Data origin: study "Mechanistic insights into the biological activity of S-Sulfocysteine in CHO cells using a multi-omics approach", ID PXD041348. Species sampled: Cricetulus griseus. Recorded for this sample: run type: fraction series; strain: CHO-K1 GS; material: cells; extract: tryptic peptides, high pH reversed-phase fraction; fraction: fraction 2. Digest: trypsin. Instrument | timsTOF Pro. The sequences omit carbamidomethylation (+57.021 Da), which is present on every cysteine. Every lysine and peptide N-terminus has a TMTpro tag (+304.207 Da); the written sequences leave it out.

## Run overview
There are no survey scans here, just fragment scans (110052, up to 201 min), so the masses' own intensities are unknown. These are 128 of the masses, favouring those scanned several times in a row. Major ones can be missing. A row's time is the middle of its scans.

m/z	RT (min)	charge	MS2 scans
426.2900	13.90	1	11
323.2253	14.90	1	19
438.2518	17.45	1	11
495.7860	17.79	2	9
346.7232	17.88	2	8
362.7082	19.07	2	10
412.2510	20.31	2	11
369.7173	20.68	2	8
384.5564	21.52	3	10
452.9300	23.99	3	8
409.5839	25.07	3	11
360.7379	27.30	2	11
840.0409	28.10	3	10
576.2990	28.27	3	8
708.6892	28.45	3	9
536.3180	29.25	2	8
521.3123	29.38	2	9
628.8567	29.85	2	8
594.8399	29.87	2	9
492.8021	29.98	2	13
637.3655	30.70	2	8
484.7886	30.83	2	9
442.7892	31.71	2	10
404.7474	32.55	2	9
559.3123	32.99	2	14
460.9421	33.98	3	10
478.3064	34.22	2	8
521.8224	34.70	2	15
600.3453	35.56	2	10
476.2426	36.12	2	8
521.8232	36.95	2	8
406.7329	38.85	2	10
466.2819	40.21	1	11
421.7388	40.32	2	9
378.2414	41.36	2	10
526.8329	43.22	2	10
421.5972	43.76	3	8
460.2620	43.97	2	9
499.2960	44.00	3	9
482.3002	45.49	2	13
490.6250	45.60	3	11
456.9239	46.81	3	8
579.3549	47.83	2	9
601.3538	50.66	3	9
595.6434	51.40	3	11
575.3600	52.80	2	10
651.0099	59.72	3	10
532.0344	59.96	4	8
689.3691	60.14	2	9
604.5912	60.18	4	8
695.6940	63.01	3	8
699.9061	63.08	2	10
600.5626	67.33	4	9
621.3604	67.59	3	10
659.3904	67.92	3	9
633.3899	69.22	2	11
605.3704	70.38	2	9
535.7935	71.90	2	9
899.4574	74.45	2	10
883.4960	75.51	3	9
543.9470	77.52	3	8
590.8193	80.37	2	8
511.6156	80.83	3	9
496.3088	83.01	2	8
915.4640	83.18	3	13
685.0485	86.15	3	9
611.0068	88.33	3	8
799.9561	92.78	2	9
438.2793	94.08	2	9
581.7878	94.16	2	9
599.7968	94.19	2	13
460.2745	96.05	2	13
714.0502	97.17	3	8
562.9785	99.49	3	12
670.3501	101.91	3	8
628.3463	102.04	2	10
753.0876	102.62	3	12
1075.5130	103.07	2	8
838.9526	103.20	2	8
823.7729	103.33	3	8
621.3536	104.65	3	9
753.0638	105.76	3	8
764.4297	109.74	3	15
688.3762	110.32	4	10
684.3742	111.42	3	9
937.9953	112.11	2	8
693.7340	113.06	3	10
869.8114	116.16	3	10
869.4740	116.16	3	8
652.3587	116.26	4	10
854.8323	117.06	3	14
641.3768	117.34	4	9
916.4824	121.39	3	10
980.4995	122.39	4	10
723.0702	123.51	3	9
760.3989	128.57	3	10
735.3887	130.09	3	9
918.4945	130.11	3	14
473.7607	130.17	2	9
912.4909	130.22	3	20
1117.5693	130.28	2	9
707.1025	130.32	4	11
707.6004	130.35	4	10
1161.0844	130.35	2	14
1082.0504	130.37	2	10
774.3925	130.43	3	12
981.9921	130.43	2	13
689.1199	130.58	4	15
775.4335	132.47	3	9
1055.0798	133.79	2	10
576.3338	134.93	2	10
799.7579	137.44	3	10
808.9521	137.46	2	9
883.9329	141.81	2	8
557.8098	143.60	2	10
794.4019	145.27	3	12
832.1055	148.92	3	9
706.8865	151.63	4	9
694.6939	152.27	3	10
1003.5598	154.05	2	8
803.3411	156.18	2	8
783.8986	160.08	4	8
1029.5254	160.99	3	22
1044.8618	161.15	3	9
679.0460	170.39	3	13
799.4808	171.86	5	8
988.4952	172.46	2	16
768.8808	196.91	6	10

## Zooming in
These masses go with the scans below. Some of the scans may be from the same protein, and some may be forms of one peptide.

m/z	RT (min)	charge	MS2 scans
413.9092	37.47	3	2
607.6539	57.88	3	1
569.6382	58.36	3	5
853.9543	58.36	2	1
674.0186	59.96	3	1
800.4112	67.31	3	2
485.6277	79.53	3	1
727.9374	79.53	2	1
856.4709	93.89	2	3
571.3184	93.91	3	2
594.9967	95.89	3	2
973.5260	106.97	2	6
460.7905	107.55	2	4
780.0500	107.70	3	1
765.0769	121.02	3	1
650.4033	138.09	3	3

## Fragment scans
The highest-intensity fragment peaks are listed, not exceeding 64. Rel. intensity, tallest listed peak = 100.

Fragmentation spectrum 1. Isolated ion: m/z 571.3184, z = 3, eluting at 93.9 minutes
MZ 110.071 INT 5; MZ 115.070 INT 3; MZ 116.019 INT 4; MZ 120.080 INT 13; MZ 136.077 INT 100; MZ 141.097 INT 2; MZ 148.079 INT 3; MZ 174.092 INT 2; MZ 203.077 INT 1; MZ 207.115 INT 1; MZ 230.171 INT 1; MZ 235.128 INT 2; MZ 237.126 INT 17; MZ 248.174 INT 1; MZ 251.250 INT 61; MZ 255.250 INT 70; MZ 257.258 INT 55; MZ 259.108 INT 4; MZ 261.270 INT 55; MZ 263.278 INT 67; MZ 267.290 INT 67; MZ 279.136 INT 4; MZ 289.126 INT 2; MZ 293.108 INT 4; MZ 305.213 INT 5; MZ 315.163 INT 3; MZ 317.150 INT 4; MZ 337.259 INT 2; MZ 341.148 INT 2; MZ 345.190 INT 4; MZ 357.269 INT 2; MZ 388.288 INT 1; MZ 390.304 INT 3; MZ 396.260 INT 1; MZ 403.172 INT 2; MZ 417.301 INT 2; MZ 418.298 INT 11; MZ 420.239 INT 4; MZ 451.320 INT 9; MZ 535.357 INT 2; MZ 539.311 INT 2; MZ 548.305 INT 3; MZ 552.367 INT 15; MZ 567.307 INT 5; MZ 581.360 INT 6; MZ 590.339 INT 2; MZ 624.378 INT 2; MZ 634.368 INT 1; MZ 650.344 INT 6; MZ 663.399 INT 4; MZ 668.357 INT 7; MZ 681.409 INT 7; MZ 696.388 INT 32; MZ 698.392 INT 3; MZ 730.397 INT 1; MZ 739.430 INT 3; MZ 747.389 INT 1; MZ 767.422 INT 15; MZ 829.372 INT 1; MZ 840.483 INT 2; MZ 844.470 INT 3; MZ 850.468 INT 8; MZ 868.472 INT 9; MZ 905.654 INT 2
Ions assigned: 136.077 Y immonium, 305.213 tag ion, 390.304 a1, 418.298 b1, 451.320 y1, 552.367 y2, 581.360 b2, 663.399 y3-H2O, 681.409 y3, 696.388 b3, 739.430 a4, 767.422 b4, 840.483 a5, 844.470 y4, 850.468 b5-H2O, 868.472 b5
Candidate sequences:
1) LYDATYETK (confidence 0.99)

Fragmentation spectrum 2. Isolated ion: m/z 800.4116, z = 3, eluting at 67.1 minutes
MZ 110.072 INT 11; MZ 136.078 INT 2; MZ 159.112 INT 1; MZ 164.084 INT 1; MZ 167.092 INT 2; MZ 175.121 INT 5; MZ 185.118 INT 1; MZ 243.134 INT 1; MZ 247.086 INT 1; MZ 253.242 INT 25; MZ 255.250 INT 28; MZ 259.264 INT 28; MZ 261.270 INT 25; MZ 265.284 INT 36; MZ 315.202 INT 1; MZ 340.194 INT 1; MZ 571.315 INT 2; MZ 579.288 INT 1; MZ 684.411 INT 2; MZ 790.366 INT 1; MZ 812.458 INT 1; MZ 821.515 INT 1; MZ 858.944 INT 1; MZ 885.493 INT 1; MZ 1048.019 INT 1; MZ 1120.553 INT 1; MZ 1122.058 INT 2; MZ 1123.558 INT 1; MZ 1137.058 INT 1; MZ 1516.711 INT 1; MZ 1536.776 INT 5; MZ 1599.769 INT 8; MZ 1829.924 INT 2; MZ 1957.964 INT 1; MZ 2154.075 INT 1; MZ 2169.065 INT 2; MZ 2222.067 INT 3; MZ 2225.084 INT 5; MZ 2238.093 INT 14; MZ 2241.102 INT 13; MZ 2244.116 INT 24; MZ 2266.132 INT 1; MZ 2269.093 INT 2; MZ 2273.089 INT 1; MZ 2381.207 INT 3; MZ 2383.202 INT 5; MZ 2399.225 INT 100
Ions assigned: 110.072 H immonium, 136.078 Y immonium, 175.121 y1, 571.315 b2, 579.288 b7++, 812.458 b4, 821.515 y4, 1957.964 y13, 2225.084 b13, 2399.225 prec
Candidate sequences:
1) HELQANCYEEVKDR (confidence 0.90)

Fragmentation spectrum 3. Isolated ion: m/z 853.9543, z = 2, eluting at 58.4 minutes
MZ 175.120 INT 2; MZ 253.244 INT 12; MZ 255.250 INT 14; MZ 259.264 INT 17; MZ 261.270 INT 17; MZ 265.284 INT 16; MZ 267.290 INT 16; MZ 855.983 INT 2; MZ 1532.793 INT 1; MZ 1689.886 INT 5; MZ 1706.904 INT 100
Ions assigned: 175.120 y1, 1532.793 b7, 1706.904 prec
Candidate sequences:
1) CYEEVKDR (confidence 0.50)
2) anything else (confidence 0.50)

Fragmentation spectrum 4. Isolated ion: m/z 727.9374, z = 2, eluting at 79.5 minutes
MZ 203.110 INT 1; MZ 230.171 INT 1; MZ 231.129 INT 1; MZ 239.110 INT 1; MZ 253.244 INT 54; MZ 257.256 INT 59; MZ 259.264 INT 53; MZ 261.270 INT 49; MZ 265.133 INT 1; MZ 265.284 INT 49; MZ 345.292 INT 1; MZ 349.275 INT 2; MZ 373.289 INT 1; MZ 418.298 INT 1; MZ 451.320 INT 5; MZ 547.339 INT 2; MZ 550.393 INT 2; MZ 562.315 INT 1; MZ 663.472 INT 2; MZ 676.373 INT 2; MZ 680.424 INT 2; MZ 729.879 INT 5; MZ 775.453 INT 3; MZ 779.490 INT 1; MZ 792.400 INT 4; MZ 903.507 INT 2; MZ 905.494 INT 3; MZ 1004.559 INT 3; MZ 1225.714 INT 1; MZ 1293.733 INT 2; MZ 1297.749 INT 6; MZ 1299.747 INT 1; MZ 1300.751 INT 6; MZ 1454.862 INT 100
Ions assigned: 418.298 b1, 451.320 y1, 547.339 b2, 676.373 b3, 680.424 y3, 775.453 b4, 779.490 y4, 903.507 b5, 1004.559 b6, 1454.862 prec
Candidate sequences:
1) LEEVQTK (confidence 0.90)

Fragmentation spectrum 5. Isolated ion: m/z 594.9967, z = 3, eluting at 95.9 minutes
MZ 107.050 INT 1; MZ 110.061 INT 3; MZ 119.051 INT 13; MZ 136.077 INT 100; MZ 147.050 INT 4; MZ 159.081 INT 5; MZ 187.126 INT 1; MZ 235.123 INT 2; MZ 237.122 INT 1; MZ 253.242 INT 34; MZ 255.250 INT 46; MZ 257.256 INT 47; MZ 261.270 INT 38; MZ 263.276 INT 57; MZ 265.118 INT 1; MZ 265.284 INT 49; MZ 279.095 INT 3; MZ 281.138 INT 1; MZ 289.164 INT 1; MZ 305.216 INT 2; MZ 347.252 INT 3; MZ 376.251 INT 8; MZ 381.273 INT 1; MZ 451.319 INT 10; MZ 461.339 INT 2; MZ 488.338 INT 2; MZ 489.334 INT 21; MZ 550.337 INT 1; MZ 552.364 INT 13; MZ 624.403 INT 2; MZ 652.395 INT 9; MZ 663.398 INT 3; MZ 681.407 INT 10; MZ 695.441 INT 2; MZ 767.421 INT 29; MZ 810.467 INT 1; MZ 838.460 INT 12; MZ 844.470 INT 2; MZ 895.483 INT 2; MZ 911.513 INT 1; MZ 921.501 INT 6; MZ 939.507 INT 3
Against scan 1, this peptide measures about 71.03 Da heavier. The peaks in common include scan 1's y1, y2, y3 and y4. Moved by the same mass: that scan's b1 to 489.334 (b2 here), b2 to 652.395 (b3 here), b3 to 767.421 (b4 here), b4 to 838.460 (b5 here), b5 to 939.507 (b6 here).
Ions assigned: 136.077 Y immonium, 237.122 internal TY-CO, 265.118 internal TY, 279.095 internal YD, 305.216 tag ion, 376.251 b1, 451.319 y1, 461.339 a2, 489.334 b2, 552.364 y2, 624.403 a3, 652.395 b3, 663.398 y3-H2O, 681.407 y3, 767.421 b4, 810.467 a5, 838.460 b5, 844.470 y4, 911.513 a6, 921.501 b6-H2O, 939.507 b6
Candidate sequences:
1) ALYDATYETK (confidence 0.99)

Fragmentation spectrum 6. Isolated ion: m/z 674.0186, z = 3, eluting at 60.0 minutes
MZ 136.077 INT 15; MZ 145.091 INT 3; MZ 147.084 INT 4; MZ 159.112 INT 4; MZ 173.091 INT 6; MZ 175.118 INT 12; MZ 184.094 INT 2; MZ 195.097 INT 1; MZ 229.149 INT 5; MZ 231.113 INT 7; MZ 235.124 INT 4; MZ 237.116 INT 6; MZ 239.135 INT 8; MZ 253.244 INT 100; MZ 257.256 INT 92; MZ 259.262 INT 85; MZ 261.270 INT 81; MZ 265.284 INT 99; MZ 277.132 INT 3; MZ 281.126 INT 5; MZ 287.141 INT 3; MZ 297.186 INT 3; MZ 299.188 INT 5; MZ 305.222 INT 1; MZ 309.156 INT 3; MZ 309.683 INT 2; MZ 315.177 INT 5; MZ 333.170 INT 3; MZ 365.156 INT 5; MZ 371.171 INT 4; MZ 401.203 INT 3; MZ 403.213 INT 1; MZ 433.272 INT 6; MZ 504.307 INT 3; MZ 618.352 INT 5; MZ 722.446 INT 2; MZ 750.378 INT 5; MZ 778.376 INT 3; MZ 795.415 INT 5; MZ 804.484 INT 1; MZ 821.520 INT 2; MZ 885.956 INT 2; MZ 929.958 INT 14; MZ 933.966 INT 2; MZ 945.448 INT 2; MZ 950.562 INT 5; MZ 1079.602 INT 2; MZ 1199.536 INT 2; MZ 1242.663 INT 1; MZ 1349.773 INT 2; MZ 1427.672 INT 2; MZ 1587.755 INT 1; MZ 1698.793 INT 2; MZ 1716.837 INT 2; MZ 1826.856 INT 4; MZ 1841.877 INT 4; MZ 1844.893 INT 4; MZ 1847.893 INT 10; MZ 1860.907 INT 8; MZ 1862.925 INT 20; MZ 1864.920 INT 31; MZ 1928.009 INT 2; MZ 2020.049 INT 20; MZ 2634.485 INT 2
Relative to scan 2, this peptide measures about 379.18 Da lighter. Recurring here: that scan's y1 and y4. Shifted by that mass: scan 2's b4 to 433.272 (b1 here).
Ions assigned: 136.077 Y immonium, 175.118 y1, 433.272 b1, 504.307 b2, 618.352 b3, 722.446 y3, 778.376 b4, 804.484 y4-NH3, 821.520 y4, 950.562 y5, 1079.602 y6, 1199.536 b7, 1242.663 y7, 1587.755 y10, 2020.049 prec
Candidate sequences:
1) QANCYEEVKDR (confidence 0.90)

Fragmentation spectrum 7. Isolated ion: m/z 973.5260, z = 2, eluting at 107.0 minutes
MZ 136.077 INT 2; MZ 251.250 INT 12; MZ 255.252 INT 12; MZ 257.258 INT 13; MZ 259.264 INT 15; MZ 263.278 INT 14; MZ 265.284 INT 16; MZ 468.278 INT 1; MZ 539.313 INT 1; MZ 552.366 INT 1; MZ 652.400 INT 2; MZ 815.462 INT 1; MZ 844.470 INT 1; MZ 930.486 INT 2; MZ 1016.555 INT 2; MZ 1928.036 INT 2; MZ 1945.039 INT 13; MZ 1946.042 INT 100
Relative to scan 5, this peptide measures about 163.07 Da heavier. The peaks in common include that scan's y2 and y4. Shifted by that mass: scan 5's b1 to 539.313 (b2 here), b2 to 652.400 (b3 here), b3 to 815.462 (b4 here), b4 to 930.486 (b5 here).
Ions assigned: 136.077 Y immonium, 468.278 b1, 539.313 b2, 552.366 y2, 652.400 b3, 815.462 b4, 844.470 y4, 930.486 b5, 1016.555 y6, 1946.042 prec
Candidate sequences:
1) YALYDATYETK (confidence 0.90)

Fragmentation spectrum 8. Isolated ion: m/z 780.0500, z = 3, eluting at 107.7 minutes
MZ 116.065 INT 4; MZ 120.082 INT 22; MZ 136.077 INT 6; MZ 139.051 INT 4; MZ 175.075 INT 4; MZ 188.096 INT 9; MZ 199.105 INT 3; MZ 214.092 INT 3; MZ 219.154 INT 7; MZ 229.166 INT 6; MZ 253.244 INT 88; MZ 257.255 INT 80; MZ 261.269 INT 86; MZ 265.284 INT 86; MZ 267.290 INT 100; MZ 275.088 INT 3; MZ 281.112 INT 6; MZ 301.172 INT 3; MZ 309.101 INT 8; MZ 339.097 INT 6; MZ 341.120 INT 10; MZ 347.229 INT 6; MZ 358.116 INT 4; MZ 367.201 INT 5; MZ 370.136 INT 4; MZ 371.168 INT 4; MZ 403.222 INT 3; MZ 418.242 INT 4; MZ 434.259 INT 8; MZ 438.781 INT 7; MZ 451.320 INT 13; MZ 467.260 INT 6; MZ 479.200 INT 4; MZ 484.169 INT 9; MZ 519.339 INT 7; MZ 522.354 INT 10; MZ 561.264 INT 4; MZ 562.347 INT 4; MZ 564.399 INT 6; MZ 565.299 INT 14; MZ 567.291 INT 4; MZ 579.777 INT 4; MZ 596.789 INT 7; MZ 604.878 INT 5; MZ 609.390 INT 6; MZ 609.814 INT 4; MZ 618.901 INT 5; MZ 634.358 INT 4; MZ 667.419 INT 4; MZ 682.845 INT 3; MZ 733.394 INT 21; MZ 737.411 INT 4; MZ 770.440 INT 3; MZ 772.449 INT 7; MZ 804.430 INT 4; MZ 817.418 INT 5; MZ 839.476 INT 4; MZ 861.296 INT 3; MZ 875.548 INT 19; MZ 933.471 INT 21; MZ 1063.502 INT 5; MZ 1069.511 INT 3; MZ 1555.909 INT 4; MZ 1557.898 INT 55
Ions assigned: 120.082 F immonium, 434.259 b1, 451.320 y1, 522.354 y2, 565.299 b2, 609.390 y3, 634.358 a3, 733.394 b4, 804.430 b5, 839.476 y5, 933.471 b6
Candidate sequences:
1) EMPAAEQMCFETSAK (confidence 0.90)

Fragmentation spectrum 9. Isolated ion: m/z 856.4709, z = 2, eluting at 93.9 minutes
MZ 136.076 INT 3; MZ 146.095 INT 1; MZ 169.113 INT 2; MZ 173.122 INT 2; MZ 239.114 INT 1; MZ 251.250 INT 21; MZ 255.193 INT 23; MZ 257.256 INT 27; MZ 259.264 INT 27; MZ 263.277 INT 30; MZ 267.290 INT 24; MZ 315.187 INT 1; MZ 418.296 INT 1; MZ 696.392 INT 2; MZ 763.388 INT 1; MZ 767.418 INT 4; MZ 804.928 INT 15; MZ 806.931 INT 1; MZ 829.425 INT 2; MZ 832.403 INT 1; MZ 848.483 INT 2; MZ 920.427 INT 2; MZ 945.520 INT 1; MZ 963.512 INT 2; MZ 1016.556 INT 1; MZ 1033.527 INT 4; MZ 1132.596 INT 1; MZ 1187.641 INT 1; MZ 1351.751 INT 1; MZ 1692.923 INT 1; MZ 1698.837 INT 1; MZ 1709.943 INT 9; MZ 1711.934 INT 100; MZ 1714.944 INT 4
Same neutral mass as scan 1, at another charge and at about the same time. Shared peaks include scan 1's b1, b3 and b4.
Ions assigned: 136.076 Y immonium, 418.296 b1, 696.392 b3, 767.418 b4, 945.520 y5, 1016.556 y6, 1711.934 prec
Candidate sequences:
1) LYDATYETK (confidence 0.55)
2) anything else (confidence 0.45)

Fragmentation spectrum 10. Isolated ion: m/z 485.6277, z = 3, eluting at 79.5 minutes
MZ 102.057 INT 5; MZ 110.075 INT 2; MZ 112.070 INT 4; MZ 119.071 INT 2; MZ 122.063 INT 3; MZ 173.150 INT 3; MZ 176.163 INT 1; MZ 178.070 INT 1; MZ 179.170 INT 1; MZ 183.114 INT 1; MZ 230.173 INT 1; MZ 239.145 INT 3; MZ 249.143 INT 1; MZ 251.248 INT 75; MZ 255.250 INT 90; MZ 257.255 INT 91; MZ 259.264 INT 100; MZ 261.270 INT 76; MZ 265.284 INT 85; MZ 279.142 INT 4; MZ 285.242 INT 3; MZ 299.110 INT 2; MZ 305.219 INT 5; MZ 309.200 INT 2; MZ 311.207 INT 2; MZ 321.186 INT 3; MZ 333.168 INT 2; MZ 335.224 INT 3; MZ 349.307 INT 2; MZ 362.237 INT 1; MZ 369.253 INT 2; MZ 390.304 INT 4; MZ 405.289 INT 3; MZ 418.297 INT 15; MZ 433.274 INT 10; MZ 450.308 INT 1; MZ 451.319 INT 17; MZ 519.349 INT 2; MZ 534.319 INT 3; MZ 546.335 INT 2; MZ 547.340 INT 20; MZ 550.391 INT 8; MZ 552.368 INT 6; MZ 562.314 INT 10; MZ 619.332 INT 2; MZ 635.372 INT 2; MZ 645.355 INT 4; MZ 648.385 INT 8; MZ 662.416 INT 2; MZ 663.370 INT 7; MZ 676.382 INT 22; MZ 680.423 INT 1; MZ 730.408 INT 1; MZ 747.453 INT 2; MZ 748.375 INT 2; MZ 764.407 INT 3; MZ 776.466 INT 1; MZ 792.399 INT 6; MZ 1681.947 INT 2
The same neutral mass as scan 4, in a different charge state and at about the same time. Shared peaks include that scan's b1, b2, b3, y1 and y3.
Ions assigned: 390.304 a1, 418.297 b1, 451.319 y1, 519.349 a2, 547.340 b2, 552.368 y2, 648.385 a3, 662.416 y3-H2O, 676.382 b3, 680.423 y3
Candidate sequences:
1) LEEVQTK (confidence 0.90)

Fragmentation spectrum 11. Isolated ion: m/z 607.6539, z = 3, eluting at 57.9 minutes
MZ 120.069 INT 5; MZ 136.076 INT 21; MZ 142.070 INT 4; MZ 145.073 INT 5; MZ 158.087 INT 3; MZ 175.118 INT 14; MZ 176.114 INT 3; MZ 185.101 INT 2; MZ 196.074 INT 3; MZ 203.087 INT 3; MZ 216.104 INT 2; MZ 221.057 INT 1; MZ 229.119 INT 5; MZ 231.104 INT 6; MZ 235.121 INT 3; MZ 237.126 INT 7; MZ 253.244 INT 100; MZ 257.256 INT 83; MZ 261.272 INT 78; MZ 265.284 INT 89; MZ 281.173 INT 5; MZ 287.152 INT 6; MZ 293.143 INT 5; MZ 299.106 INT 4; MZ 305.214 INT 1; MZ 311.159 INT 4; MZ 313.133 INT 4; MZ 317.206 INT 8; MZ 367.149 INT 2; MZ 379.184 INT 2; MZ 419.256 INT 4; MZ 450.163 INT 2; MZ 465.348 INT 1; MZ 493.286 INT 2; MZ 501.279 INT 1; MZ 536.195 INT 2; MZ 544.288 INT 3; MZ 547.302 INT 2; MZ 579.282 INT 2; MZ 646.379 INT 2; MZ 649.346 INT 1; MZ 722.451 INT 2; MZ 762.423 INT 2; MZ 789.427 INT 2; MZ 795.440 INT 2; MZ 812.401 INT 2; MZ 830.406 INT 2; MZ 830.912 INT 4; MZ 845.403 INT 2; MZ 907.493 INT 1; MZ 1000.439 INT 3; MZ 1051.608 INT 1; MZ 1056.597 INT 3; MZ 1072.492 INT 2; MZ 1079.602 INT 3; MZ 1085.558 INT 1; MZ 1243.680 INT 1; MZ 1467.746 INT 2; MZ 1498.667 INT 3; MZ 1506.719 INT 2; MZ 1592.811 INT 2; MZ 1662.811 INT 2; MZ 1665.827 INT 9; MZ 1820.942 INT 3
Relative to scan 6, the neutral mass is about 199.09 Da lighter. Shared peaks include scan 6's y1, y3 and y6. Moved by the same mass: scan 6's b3 to 419.256 (b1 here), b4 to 579.282 (b2 here), b7 to 1000.439 (b5 here).
Ions assigned: 136.076 Y immonium, 175.118 y1, 305.214 tag ion, 419.256 b1, 579.282 b2, 722.451 y3, 1000.439 b5, 1079.602 y6, 1820.942 prec
Candidate sequences:
1) NCYEEVKDR (confidence 0.75)
2) anything else (confidence 0.25)

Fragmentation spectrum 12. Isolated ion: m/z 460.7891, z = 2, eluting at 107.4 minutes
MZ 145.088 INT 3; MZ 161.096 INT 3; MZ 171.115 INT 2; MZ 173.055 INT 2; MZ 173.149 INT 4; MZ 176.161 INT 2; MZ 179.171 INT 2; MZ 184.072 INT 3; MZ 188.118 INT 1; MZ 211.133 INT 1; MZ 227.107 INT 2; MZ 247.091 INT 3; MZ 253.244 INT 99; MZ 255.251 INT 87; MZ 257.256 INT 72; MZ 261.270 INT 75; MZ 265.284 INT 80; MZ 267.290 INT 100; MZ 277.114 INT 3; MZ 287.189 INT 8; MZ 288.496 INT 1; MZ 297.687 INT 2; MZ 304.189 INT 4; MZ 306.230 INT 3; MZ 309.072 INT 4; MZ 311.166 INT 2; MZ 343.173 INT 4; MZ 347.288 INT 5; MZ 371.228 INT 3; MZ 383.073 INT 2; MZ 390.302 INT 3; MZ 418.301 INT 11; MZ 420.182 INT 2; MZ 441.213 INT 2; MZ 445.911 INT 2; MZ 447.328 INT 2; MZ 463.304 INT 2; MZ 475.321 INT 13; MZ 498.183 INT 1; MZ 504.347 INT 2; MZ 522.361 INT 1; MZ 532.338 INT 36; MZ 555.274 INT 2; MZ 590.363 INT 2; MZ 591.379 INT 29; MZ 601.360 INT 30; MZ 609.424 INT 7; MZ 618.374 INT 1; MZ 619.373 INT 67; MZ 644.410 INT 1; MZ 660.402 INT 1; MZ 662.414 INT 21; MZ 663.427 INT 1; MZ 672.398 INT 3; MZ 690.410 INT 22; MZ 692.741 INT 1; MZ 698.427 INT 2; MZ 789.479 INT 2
Ions assigned: 371.228 y4-H2O, 390.302 a1, 418.301 b1, 447.328 a2, 475.321 b2, 504.347 a3, 532.338 b3, 591.379 a4, 601.360 b4-H2O, 619.373 b4, 662.414 a5, 672.398 b5-H2O, 690.410 b5, 789.479 b6
Candidate sequences:
1) LGGSAVI (confidence 0.95)

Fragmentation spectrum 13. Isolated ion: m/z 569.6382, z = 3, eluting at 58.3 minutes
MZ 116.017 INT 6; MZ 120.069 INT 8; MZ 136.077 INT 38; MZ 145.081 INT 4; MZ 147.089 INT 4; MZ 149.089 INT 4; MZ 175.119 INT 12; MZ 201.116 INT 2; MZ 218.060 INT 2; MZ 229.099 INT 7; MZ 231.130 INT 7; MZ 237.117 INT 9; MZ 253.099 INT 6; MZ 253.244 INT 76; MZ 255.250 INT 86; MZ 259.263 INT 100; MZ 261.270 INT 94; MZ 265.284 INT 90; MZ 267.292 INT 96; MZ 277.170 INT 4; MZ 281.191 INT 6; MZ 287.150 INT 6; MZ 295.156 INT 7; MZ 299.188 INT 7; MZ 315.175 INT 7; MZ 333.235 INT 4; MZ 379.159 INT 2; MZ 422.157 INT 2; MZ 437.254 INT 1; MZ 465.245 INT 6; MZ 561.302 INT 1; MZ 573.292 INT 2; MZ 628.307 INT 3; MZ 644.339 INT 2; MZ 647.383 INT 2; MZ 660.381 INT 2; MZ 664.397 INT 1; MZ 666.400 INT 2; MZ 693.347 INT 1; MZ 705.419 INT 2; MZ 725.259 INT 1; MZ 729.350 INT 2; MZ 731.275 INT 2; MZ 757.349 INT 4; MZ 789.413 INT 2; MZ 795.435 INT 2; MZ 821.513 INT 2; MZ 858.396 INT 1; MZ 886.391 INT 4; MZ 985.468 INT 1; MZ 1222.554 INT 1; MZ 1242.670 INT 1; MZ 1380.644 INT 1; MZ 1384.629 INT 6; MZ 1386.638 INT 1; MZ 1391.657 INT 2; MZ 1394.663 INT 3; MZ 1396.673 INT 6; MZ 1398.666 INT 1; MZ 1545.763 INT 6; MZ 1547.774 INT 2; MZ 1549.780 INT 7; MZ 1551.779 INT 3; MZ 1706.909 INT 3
Relative to scan 6, this peptide measures about 313.14 Da lighter. Shared peaks include scan 6's y1, y4 and y7. Moved by the same mass: scan 6's b4 to 465.245 (b1 here), b7 to 886.391 (b4 here).
Ions assigned: 136.077 Y immonium, 175.119 y1, 437.254 a1, 465.245 b1, 628.307 b2, 705.419 y3-NH3, 729.350 a3, 757.349 b3, 821.513 y4, 858.396 a4, 886.391 b4, 985.468 b5, 1242.670 y7, 1706.909 prec
Candidate sequences:
1) CYEEVKDR (confidence 0.75)
2) anything else (confidence 0.25)

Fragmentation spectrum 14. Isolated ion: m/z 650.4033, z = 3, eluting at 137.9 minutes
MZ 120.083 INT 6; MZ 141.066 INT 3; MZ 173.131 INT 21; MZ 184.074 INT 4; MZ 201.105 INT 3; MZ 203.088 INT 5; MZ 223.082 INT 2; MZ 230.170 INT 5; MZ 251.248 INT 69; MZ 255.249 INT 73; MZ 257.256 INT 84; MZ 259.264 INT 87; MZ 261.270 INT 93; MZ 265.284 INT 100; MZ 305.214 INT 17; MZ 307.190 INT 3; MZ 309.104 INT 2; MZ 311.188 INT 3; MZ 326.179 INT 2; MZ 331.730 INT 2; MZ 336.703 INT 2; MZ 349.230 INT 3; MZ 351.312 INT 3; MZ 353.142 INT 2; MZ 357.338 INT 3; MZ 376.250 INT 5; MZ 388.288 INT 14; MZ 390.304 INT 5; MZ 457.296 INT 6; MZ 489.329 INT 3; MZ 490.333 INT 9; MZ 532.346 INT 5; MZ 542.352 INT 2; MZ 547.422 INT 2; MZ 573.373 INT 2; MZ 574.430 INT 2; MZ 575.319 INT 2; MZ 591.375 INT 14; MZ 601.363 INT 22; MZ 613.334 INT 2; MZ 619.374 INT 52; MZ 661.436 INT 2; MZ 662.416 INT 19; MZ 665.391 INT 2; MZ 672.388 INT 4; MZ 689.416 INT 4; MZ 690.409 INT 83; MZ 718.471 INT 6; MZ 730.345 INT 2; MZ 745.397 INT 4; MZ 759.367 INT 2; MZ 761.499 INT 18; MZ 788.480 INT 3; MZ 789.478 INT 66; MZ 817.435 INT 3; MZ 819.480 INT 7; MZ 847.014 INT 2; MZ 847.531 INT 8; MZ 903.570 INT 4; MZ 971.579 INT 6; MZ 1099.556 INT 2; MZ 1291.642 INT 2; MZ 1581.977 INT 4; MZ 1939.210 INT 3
Relative to scan 12, the neutral mass is about 1028.62 Da heavier. The peaks in common include that scan's b3, b4, b5 and b6.
Ions assigned: 305.214 tag ion, 390.304 a1, 532.346 b3, 591.375 a4, 601.363 b4-H2O, 619.374 b4, 662.416 a5, 672.388 b5-H2O, 690.409 b5, 718.471 y4, 789.478 b6, 847.531 y5, 971.579 b8-H2O
Candidate sequences:
1) LGGSAVISLEGKPL (confidence 0.90)

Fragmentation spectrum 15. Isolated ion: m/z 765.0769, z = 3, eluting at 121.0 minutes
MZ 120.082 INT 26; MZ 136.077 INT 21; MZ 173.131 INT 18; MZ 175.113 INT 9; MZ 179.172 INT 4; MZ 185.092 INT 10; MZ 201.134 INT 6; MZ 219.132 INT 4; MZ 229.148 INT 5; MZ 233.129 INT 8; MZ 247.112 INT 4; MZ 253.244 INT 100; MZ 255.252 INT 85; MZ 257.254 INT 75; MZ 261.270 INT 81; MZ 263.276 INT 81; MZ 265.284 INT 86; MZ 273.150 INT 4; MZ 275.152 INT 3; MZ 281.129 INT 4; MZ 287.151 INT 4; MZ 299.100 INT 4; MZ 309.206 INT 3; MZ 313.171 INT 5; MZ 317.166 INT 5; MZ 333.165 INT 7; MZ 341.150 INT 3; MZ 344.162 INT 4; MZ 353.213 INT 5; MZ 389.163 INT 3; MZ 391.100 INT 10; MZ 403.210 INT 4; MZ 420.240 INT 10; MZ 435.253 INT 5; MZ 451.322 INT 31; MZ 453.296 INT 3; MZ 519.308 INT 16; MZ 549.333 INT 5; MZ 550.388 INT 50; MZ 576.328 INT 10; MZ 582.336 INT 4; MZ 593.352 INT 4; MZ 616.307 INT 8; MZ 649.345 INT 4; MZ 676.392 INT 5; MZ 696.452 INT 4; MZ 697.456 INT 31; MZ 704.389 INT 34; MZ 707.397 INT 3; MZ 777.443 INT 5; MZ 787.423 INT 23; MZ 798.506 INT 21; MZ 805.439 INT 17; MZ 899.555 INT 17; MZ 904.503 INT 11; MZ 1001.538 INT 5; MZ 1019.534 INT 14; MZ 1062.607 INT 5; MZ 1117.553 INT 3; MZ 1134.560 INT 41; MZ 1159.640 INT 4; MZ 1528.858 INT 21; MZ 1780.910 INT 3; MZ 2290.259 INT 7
Ions assigned: 120.082 F immonium, 136.077 Y immonium, 420.240 b1, 451.322 y1, 519.308 b2, 550.388 y2, 576.328 b3, 676.392 a4, 697.456 y3, 704.389 b4, 777.443 a5, 787.423 b5-H2O, 798.506 y4, 805.439 b5, 899.555 y5, 904.503 b6, 1019.534 b7, 1062.607 y6, 1134.560 b8
Candidate sequences:
1) DVGQTVDDPYTTFVK (confidence 0.99)

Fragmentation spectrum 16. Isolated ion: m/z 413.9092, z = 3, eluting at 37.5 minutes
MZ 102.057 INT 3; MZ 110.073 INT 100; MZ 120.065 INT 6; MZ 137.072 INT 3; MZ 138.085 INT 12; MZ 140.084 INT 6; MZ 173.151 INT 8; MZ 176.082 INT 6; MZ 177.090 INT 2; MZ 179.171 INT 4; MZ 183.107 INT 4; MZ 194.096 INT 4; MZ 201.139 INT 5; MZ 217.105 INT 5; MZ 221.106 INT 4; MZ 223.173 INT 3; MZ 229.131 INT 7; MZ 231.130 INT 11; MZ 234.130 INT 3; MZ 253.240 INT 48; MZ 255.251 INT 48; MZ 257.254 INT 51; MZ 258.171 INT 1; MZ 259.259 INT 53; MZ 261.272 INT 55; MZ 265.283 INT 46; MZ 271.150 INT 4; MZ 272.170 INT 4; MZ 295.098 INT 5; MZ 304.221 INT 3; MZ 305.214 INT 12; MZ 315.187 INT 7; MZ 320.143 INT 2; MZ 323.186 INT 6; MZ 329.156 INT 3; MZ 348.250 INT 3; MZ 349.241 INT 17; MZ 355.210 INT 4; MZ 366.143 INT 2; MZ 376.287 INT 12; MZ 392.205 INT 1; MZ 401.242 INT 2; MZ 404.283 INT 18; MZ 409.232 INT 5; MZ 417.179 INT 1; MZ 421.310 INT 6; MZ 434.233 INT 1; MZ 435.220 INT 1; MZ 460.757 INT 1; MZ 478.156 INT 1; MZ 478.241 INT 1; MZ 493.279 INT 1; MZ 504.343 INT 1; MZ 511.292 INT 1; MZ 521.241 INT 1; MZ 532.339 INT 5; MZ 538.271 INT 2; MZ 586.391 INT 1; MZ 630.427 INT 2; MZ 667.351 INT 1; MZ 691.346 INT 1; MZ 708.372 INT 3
Ions assigned: 110.073 H immonium, 272.170 y2, 305.214 tag ion, 376.287 a1, 392.205 y3-NH3, 404.283 b1, 409.232 y3, 504.343 a2, 521.241 y4-NH3, 532.339 b2, 538.271 y4, 691.346 y6-NH3, 708.372 y6
Candidate sequences:
1) VQVAEHPR (confidence 0.95)

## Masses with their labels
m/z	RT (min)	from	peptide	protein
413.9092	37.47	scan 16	VQVAEHPR	N-acetylgalactosamine kinase (A0A061I297)
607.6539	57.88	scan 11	NCYEEVKDR (uncertain)	Cfl1, if the peptide is right
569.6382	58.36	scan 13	CYEEVKDR (uncertain)	Cfl1, if the peptide is right
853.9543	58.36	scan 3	CYEEVKDR (uncertain)	Cfl1, if the peptide is right
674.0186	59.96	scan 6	QANCYEEVKDR	Cfl1
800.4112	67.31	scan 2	HELQANCYEEVKDR	Cfl1
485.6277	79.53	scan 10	LEEVQTK	N-acetylgalactosamine kinase (A0A061I297)
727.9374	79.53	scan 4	LEEVQTK	N-acetylgalactosamine kinase (A0A061I297)
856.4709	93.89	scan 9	LYDATYETK (uncertain)	Cfl1, if the peptide is right
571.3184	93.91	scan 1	LYDATYETK	Cfl1
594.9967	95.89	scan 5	ALYDATYETK	Cfl1
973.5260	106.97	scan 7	YALYDATYETK	Cfl1
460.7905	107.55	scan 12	LGGSAVI	Cfl1
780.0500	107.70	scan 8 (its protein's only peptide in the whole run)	EMPAAEQMCFETSAK	Rab20 (rests on one peptide)
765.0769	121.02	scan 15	DVGQTVDDPYTTFVK	Cfl1
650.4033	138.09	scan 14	LGGSAVISLEGKPL	Cfl1

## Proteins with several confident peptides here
- Scans 1, 2, 5, 6, 7, 12, 14 and 15: 8 peptides of Cofilin 1, non-muscle (Cfl1, G3IDM2). These scans cover residues 59-73, 82-92, 133-146 and 153-166 of its 166 residues. Scans 3, 9, 11 and 13 may belong here too.
- Scans 4, 10 and 16: 2 peptides of N-acetylgalactosamine kinase (H671_6g15682, A0A061I297). These scans cover residues 10-17 and 298-304 of its 488 residues.